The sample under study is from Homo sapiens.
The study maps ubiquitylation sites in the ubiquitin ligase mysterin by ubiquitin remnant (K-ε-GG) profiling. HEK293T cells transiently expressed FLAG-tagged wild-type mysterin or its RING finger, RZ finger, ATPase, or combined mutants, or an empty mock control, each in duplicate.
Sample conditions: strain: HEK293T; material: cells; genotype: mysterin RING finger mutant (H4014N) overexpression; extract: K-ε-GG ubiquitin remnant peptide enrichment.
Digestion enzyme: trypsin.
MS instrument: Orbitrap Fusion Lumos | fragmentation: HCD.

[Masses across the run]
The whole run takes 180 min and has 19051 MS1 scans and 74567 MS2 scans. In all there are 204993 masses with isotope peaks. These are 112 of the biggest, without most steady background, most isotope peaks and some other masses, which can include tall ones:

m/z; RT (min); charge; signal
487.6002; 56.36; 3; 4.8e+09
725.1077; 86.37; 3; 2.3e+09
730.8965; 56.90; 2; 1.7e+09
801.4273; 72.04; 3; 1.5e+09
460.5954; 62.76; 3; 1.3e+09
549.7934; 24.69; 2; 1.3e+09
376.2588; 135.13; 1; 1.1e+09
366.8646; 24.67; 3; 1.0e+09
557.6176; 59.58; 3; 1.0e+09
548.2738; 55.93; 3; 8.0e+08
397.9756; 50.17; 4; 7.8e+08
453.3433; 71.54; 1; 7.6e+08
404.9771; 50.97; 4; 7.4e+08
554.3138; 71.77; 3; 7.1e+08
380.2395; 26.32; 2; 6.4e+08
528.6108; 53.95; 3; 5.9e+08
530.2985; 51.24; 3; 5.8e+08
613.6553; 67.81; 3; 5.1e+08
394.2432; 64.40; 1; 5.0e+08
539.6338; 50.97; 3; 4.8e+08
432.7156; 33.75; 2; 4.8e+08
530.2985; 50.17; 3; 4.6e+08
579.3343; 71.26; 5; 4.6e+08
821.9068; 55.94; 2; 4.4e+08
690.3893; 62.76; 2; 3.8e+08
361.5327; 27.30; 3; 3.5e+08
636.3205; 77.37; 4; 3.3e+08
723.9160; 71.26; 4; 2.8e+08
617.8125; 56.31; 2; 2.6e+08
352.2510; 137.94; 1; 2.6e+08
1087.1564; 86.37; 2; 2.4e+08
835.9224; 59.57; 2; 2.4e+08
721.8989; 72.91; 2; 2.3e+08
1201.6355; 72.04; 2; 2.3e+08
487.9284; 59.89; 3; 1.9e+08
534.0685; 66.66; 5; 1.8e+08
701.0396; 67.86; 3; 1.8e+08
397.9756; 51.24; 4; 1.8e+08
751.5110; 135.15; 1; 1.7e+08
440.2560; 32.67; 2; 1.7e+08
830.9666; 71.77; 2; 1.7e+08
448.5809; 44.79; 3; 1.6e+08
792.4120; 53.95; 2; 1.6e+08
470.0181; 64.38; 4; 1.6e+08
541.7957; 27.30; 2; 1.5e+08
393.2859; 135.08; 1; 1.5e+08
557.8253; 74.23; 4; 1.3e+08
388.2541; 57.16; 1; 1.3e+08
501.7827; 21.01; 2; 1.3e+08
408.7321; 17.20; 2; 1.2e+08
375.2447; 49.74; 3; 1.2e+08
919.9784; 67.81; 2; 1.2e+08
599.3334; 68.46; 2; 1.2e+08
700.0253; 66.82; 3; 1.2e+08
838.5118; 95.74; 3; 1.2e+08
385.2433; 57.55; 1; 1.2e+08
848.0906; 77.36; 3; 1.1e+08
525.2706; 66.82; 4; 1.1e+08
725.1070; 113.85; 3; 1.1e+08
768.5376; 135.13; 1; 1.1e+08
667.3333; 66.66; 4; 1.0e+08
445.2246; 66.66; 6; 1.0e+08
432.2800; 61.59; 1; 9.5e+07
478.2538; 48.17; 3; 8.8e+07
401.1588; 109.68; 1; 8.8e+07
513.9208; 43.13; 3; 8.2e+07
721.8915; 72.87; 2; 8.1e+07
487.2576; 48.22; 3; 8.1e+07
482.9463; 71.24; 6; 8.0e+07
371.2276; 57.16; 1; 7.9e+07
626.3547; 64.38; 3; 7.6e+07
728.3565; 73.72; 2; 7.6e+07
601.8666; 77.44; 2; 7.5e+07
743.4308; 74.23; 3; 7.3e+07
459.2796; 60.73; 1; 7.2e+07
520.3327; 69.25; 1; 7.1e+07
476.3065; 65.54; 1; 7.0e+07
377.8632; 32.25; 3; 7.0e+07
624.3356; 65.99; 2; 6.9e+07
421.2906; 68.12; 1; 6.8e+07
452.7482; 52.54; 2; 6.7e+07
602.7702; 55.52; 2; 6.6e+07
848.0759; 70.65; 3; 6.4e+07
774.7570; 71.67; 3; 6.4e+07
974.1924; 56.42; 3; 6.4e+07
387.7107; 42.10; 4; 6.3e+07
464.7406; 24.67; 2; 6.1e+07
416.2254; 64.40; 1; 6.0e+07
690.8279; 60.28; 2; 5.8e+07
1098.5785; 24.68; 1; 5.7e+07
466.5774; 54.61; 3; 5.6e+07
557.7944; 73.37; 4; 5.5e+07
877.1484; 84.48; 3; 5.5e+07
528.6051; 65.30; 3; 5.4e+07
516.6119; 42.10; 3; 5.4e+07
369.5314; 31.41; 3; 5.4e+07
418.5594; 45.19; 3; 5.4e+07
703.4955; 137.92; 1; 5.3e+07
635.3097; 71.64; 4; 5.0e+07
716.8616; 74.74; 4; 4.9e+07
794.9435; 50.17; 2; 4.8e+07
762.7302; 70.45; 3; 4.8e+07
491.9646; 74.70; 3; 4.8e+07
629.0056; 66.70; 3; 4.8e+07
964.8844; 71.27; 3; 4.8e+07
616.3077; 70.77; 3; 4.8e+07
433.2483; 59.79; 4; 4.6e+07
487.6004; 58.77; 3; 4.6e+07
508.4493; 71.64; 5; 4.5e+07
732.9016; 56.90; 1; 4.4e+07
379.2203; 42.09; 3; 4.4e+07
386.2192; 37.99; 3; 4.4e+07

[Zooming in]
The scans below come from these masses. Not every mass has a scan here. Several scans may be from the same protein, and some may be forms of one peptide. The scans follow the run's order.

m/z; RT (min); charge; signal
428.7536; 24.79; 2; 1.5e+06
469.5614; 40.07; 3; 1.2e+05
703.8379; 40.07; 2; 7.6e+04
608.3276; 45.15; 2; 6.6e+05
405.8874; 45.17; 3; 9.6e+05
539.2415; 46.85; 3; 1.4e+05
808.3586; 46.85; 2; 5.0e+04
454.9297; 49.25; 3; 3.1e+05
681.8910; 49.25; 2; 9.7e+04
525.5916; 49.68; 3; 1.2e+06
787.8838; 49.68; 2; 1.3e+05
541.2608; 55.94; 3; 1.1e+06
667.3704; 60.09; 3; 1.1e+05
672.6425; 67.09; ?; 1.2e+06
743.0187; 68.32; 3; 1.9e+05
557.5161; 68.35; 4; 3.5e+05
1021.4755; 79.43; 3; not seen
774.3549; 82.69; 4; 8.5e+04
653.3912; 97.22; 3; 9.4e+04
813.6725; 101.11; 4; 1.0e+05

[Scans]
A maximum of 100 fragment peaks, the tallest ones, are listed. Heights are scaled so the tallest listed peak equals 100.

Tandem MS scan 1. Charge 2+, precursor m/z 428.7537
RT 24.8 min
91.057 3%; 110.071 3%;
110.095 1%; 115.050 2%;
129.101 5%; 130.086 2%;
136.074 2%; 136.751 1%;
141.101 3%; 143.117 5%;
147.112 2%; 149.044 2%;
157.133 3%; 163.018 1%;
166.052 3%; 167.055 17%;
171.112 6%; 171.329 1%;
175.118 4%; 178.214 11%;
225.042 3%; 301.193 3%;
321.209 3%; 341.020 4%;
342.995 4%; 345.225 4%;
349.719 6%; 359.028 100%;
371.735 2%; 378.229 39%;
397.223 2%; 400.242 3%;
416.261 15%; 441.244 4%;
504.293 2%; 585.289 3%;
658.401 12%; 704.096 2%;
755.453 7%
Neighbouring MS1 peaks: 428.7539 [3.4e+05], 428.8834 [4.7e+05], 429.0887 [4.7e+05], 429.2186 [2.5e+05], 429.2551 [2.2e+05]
Candidates, best first:
- TPK[+114.0429]AGIR | 0.85
- TPK[+114.0429]AGLR | 0.15
These differ only by I and L, which have the same mass.
Marked peaks, assuming the first: 378.23 (y6++) | 416.26 (y4) | 658.40 (y5) | 755.45 (y6) | 171.11 (a2) | 175.12 (y1) | 345.23 (y3) | 441.24 (b3)

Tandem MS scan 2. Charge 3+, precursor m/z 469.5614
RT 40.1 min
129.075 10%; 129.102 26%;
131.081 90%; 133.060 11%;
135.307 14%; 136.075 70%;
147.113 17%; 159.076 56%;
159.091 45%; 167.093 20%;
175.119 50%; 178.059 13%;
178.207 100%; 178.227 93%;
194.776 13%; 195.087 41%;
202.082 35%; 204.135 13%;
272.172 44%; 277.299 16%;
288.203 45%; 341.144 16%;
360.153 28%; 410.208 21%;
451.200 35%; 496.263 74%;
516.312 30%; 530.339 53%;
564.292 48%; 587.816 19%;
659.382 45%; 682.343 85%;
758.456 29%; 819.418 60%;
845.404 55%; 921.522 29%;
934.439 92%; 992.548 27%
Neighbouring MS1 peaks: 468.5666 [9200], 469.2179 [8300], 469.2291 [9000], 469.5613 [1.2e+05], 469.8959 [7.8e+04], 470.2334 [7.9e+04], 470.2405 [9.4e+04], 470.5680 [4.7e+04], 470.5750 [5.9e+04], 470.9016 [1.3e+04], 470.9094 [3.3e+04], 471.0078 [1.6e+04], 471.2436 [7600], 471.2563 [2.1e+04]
Candidates, best first:
- TGSNIDC[+57.0215]EK[+114.0429]LR | 0.99
Marked peaks: 934.44 (y6) | 131.08 (a2) | 819.42 (y5) | 159.08 (b2) | 530.34 (y3) | 175.12 (y1) | 659.38 (y4) | 288.20 (y2) | 360.15 (b4) | 410.21 (y5++)

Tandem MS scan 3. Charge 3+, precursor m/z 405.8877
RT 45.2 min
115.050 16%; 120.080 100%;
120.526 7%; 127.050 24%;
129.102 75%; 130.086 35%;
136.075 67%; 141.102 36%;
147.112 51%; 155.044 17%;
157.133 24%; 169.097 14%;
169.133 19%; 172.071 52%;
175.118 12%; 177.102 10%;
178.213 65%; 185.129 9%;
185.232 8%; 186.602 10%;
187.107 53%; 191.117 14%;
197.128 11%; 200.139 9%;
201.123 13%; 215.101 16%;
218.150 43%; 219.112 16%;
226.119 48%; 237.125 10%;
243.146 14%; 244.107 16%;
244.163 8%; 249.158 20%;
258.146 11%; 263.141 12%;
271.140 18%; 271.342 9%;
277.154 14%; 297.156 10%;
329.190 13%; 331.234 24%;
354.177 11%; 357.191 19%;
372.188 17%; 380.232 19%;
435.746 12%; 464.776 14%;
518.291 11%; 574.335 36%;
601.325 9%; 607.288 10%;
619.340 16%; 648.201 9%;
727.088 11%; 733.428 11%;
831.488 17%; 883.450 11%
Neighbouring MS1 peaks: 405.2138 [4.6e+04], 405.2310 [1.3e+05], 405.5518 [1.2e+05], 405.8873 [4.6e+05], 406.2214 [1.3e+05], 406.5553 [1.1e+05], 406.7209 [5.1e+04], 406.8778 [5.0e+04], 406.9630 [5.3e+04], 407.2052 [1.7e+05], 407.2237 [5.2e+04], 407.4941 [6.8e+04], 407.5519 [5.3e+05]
Candidates, best first:
- GNVEK[+114.0429]GWLAK | 0.99
Marked peaks: 129.10 (y1-H2O) | 172.07 (b2) | 147.11 (y1) | 218.15 (y2) | 574.34 (y5) | 130.09 (y1-NH3) | 331.23 (y3) | 357.19 (internal GWL) | 271.14 (b3) | 155.04 (b2-NH3) | 243.15 (a3) | 201.12 (y2-NH3) | 200.14 (y2-H2O)

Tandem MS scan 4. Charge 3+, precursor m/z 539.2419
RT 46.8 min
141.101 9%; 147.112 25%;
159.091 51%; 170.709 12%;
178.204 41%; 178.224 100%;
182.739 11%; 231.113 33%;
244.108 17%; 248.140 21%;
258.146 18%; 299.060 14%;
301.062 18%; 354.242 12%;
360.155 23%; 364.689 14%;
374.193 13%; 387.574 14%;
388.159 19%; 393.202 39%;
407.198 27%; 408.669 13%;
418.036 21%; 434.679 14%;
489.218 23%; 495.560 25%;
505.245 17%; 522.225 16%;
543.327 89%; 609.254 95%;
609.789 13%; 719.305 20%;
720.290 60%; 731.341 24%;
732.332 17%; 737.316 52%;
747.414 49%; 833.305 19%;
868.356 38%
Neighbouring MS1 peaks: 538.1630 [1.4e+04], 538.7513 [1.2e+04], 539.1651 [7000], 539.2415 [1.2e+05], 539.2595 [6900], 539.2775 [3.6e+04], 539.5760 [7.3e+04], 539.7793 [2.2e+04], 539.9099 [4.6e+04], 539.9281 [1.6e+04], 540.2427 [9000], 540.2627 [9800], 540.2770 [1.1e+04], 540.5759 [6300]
Candidates, best first:
- QFTEK[+114.0429]MQSDMEK | 0.99
Marked peaks: 609.25 (y5) | 720.29 (y6-NH3) | 737.32 (y6) | 868.36 (y7) | 407.20 (y3) | 147.11 (y1) | 731.34 (b5-NH3) | 360.16 (b3-NH3) | 248.14 (a2) | 719.31 (y6-H2O) | 258.15 (y2-H2O) | 522.23 (y4) | 434.68 (y7++)

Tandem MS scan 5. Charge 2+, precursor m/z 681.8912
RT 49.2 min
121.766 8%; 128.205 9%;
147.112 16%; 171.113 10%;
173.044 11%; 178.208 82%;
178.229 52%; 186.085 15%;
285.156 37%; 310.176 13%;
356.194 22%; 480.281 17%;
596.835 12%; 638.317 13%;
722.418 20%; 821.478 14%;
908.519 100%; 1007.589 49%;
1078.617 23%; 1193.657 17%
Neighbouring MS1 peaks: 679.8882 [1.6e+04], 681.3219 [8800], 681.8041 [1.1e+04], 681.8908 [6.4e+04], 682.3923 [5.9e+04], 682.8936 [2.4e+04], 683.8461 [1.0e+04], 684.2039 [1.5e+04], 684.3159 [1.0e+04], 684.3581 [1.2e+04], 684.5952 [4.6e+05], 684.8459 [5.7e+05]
Candidates, best first:
- VANAVSVK[+114.0429]GIYK | 0.99
Marked peaks: 908.52 (y7) | 1007.59 (y8) | 285.16 (b3) | 1078.62 (y9) | 356.19 (b4) | 722.42 (y5) | 480.28 (y4) | 147.11 (y1) | 186.09 (internal AN) | 821.48 (y6) | 310.18 (y2) | 596.84 (y10++) | 171.11 (b2)

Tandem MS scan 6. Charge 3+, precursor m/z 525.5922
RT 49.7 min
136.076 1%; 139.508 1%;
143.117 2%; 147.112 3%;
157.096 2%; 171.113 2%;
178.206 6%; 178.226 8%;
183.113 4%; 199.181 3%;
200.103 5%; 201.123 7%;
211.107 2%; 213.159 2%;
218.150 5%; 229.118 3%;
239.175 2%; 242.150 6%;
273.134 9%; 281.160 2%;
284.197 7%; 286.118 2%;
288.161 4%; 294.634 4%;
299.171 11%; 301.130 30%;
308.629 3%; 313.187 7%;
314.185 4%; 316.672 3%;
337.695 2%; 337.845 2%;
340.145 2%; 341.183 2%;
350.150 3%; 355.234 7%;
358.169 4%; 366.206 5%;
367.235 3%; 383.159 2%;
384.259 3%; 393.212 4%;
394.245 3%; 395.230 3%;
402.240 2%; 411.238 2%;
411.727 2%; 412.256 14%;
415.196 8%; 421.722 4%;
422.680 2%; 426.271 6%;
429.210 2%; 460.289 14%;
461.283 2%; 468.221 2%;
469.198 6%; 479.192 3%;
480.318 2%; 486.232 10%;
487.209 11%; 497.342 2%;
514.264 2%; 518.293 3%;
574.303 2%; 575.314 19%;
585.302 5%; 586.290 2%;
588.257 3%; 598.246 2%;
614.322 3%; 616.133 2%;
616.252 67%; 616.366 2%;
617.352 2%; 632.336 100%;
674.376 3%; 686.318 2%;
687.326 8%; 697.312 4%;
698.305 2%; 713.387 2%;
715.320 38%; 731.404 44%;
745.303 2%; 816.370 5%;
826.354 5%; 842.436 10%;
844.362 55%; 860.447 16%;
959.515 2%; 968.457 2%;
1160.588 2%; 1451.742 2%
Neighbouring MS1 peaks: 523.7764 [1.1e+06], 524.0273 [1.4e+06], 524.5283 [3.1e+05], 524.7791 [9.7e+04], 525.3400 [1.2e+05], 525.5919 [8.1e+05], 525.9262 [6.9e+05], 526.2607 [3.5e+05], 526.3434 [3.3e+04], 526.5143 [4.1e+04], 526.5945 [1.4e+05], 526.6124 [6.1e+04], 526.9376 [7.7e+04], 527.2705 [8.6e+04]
Candidates, best first:
- HYWEVEVGDK[+114.0429]AK | 0.99
Marked peaks: 632.34 (y5) | 616.25 (b4) | 844.36 (b6) | 731.40 (y6) | 715.32 (b5) | 301.13 (b2) | 575.31 (y4) | 860.45 (y7) | 460.29 (y3) | 487.21 (b3) | 842.44 (y7-H2O) | 486.23 (internal GDK[+114.0429]A) | 273.13 (a2) | 687.33 (a5) | 415.20 (internal WEV) | 201.12 (y2-NH3) | 469.20 (b3-H2O) | 366.21 (y6++) | 826.35 (b6-H2O) | 816.37 (a6) | 218.15 (y2) | 697.31 (b5-H2O) | 288.16 (y4++) | 314.19 (internal K[+114.0429]A) | 421.72 (y7-H2O++) | 479.19 (internal YWE) | 147.11 (y1) | 316.67 (y5++) | 229.12 (internal EV) | 588.26 (a4) | 308.63 (b4++) | 350.15 (internal YW) | 614.32 (y5-H2O) | 598.25 (b4-H2O) | 514.26 (internal VGDK[+114.0429]) | 713.39 (y6-H2O) | 429.21 (internal DK[+114.0429]A) | 959.52 (y8) | 211.11 (internal EV-H2O) | 157.10 (internal VG) | 136.08 (Y immonium)

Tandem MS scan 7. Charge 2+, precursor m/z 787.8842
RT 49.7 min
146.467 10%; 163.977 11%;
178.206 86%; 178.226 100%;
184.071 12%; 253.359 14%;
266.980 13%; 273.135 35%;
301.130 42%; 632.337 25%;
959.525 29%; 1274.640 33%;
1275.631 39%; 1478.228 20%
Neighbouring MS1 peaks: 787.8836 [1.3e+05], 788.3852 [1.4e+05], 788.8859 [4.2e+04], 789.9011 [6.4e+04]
Same neutral mass as scan 6, in a different charge state and at about the same time. The peaks in common include that scan's b2, y5 and y8.
Candidates, best first:
- HYWEVEVGDK[+114.0429]AK | 0.80
- HYWEVEVGDKAK[+114.0429] | 0.10
Same sequence; the site is what is uncertain.
Marked peaks, assuming the first: 301.13 (b2) | 273.14 (a2) | 1274.64 (y10) | 959.53 (y8) | 632.34 (y5)

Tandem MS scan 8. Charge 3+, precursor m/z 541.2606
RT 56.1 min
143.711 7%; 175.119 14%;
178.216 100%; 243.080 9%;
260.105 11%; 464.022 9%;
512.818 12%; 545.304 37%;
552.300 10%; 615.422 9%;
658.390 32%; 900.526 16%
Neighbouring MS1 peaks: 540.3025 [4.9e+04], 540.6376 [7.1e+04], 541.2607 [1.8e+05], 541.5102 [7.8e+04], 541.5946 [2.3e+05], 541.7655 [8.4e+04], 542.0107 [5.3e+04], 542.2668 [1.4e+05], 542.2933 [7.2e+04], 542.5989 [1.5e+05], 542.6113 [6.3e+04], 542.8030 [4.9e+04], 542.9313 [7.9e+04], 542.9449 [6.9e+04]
Candidates, best first:
- MQSDMEK[+114.0429]IQELR | 0.90
Marked peaks: 545.30 (y4) | 658.39 (y5) | 900.53 (y6) | 175.12 (y1) | 260.11 (b2) | 243.08 (b2-NH3)

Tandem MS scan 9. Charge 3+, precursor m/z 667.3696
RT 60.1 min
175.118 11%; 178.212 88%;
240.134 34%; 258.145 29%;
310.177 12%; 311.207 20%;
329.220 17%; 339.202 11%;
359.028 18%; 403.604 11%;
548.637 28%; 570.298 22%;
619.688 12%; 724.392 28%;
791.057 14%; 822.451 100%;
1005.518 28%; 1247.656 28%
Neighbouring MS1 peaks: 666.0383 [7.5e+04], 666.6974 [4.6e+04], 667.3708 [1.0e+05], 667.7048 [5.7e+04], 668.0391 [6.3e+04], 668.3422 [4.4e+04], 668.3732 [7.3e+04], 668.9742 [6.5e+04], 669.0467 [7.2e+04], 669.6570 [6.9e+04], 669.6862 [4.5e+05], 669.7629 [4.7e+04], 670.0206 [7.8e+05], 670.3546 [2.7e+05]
Candidates, best first:
- LGSVPVTVK[+114.0429]GAVHAPYYK | 0.90
Marked peaks: 822.45 (y14++) | 240.13 (b3-H2O) | 258.15 (b3) | 724.39 (y12++) | 1005.52 (y9) | 1247.66 (y10) | 570.30 (y4) | 310.18 (y2) | 339.20 (b4-H2O)

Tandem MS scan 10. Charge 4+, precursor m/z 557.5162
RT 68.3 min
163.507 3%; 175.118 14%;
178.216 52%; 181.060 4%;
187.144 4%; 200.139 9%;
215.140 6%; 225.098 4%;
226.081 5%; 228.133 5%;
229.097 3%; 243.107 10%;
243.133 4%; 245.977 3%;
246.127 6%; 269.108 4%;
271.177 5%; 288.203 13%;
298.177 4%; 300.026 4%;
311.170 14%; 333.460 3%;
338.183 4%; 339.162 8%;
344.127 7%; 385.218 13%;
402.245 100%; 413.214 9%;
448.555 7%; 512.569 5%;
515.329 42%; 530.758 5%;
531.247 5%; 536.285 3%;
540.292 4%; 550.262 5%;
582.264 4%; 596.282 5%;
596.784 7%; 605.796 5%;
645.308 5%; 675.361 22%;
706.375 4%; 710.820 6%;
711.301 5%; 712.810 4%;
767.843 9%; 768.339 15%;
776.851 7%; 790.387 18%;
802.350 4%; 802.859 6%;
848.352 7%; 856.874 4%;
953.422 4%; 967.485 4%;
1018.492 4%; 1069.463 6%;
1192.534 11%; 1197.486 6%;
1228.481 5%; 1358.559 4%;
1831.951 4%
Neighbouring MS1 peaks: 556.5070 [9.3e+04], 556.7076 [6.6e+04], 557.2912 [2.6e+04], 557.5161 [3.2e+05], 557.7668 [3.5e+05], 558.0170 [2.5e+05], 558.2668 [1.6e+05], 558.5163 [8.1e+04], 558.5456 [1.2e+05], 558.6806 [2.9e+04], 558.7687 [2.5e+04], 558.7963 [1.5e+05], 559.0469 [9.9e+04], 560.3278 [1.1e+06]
Candidates, best first:
- QNIEDK[+114.0429]VHMPMDC[+57.0215]INIR | 0.99
Marked peaks: 402.25 (y3) | 515.33 (y4) | 675.36 (y5) | 790.39 (y6) | 768.34 (b12-NH3++) | 175.12 (y1) | 385.22 (y3-NH3) | 288.20 (y2) | 1192.53 (b9-NH3) | 243.11 (b2) | 767.84 (b12-H2O++) | 200.14 (internal NI-CO) | 339.16 (b3-NH3) | 848.35 (b13-NH3++) | 344.13 (internal PMD) | 776.85 (b12++) | 215.14 (internal IE-CO) | 710.82 (b11-NH3++) | 531.25 (b8-NH3++) | 228.13 (internal NI) | 226.08 (b2-NH3) | 596.28 (b9-H2O++) | 271.18 (y2-NH3) | 645.31 (b10-NH3++) | 530.76 (b8-H2O++) | 225.10 (b2-H2O) | 1018.49 (y8) | 243.13 (internal IE) | 338.18 (y5++) | 269.11 (internal HM)

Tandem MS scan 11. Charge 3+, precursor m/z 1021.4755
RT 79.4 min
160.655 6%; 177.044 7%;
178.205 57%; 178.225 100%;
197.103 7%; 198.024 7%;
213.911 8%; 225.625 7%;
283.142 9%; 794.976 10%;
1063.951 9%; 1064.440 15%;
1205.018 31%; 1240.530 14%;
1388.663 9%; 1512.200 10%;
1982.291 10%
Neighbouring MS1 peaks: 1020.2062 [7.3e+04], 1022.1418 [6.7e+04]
Candidates, best first:
- LLLGWAPGQPFSSC[+57.0215]C[+57.0215]PDTGK[+114.0429]TQDEGAR | 0.60
- something else | 0.40
Marked peaks: 1205.02 (y21++) | 1240.53 (y22++) | 283.14 (internal PGQ) | 1388.66 (y12) | 1063.95 (y18++)

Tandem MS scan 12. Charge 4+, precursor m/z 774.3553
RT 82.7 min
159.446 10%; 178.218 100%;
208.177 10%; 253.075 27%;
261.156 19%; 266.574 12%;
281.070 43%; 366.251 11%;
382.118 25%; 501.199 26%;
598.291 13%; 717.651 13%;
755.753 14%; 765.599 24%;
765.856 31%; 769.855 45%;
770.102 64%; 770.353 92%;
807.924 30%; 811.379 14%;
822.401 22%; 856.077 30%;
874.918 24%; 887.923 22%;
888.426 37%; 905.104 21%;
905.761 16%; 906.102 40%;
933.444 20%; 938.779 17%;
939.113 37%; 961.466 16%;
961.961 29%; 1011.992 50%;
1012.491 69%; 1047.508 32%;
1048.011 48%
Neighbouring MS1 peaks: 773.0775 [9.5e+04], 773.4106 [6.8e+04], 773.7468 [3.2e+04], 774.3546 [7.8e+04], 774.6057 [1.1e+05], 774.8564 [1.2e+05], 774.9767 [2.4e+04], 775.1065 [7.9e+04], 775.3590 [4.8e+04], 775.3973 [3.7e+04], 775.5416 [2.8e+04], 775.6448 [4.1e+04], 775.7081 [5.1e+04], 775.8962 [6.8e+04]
Candidates, best first:
- C[+39.9949]HTFTFSHATFC[+57.0215]GPVRPYFSLSYSGGK | 0.40
- something else | 0.60
Marked peaks: 770.35 (precursor-NH3++++ isotope) | 1012.49 (y18++ isotope) | 770.10 (precursor-NH3++++) | 1011.99 (y18++) | 1048.01 (y19++ isotope) | 769.86 (precursor-H2O++++) | 281.07 (b2) | 939.11 (y25+++ isotope) | 888.43 (y16++ isotope) | 1047.51 (y19++) | 807.92 (y15++) | 856.08 (y23+++) | 961.96 (y17++ isotope) | 253.08 (a2) | 501.20 (b8++) | 382.12 (b3) | 822.40 (y22+++) | 887.92 (y16++) | 905.10 (y24+++) | 261.16 (y3) | 938.78 (y25+++) | 961.47 (y17++) | 598.29 (y6)

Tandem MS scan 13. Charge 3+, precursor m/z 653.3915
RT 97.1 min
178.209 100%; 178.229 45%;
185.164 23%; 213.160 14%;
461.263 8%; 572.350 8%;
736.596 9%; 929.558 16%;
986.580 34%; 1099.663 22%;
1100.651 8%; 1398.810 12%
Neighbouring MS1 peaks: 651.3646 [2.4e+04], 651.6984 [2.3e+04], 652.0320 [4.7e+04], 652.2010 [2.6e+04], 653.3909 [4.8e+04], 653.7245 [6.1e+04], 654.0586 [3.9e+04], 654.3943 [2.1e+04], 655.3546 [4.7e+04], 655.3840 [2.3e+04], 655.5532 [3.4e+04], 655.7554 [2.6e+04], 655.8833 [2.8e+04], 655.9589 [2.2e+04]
Candidates, best first:
- VLFTVGK[+114.0429]LGPFLLNAVR | 0.90
Marked peaks: 986.58 (y9) | 185.16 (a2) | 1099.66 (y10) | 929.56 (y8) | 213.16 (b2) | 1398.81 (y12) | 572.35 (y5)

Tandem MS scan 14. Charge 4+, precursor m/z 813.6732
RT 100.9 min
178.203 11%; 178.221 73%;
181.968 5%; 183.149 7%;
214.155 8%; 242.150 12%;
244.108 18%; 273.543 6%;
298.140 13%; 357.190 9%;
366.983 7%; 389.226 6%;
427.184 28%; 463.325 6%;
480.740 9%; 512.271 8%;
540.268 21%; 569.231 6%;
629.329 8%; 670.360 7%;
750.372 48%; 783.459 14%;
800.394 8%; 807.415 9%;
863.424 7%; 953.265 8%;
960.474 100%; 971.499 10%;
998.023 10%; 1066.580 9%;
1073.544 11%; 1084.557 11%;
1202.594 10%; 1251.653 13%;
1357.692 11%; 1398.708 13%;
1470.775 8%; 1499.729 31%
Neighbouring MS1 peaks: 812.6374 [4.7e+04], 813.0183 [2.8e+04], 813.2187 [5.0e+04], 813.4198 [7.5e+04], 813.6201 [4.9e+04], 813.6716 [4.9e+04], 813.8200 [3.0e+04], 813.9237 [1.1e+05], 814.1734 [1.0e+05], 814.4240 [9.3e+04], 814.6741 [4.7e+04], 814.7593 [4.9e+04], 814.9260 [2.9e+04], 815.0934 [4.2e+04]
Candidates, best first:
- GWLAK[+114.0429]LGPDGAAFLQIPAEEIPAYMSVHR | 0.90
Marked peaks: 960.47 (y8) | 750.37 (y13++) | 1499.73 (y13) | 427.18 (internal PAEE) | 540.27 (internal PAEEI) | 244.11 (b2) | 783.46 (b6) | 1398.71 (b13) | 298.14 (internal PAE) | 1251.65 (b12) | 242.15 (internal LQ) | 1084.56 (precursor+++) | 1073.54 (y9) | 1202.59 (y10) | 357.19 (b3) | 480.74 (y8++) | 629.33 (y5) | 214.16 (internal LQ-CO) | 1470.78 (b27++) | 863.42 (y7) | 670.36 (b5)

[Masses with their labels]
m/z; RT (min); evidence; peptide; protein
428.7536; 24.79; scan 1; TPK[+114.0429]AGIR; TCAF1 (or a close relative)
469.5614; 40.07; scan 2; TGSNIDC[+57.0215]EK[+114.0429]LR; CASP9
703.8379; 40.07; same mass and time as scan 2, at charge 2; TGSNIDC[+57.0215]EK[+114.0429]LR; CASP9
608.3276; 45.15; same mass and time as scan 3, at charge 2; GNVEK[+114.0429]GWLAK; TCAF1
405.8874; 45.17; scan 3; GNVEK[+114.0429]GWLAK; TCAF1
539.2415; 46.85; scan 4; QFTEK[+114.0429]MQSDMEK; TRIM27
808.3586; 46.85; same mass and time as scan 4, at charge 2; QFTEK[+114.0429]MQSDMEK; TRIM27
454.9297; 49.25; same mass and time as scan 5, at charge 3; VANAVSVK[+114.0429]GIYK; CASP9
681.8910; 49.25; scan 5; VANAVSVK[+114.0429]GIYK; CASP9
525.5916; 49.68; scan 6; HYWEVEVGDK[+114.0429]AK; TRIM27
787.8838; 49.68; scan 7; HYWEVEVGDK[+114.0429]AK (site uncertain); TRIM27
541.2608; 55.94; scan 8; MQSDMEK[+114.0429]IQELR; TRIM27
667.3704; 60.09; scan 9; LGSVPVTVK[+114.0429]GAVHAPYYK; TCAF1
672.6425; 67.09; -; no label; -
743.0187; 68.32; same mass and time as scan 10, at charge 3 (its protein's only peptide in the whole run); QNIEDK[+114.0429]VHMPMDC[+57.0215]INIR; PLEKHB2 (rests on one peptide)
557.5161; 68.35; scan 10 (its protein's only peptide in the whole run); QNIEDK[+114.0429]VHMPMDC[+57.0215]INIR; PLEKHB2 (rests on one peptide)
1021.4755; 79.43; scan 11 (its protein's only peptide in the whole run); LLLGWAPGQPFSSC[+57.0215]C[+57.0215]PDTGK[+114.0429]TQDEGAR (uncertain); DPH2, if the peptide is right (rests on one peptide)
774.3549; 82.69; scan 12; C[+39.9949]HTFTFSHATFC[+57.0215]GPVRPYFSLSYSGGK (only a guess); TRIM27, if the peptide is right
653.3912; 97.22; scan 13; VLFTVGK[+114.0429]LGPFLLNAVR; TCAF1
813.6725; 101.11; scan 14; GWLAK[+114.0429]LGPDGAAFLQIPAEEIPAYMSVHR; TCAF1

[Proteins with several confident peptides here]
- Scans 1, 3, 9, 13 and 14: 5 peptides of TRPM8 channel-associated factor 1 (TCAF1, Q9Y4C2). These scans cover residues 275-291, 404-410, 430-463 and 624-641 of its 921 residues. 1 of the peptides could also come from a close relative.
- Scans 2 and 5: 2 peptides of Caspase-9 (CASP9, P55211). These scans cover residues 181-191 and 387-398 of its 416 residues.
- Scans 4, 6, 7 and 8: 3 peptides of Zinc finger protein RFP (TRIM27, P14373). These scans cover residues 293-309 and 371-382 of its 513 residues. Scan 12 may belong here too.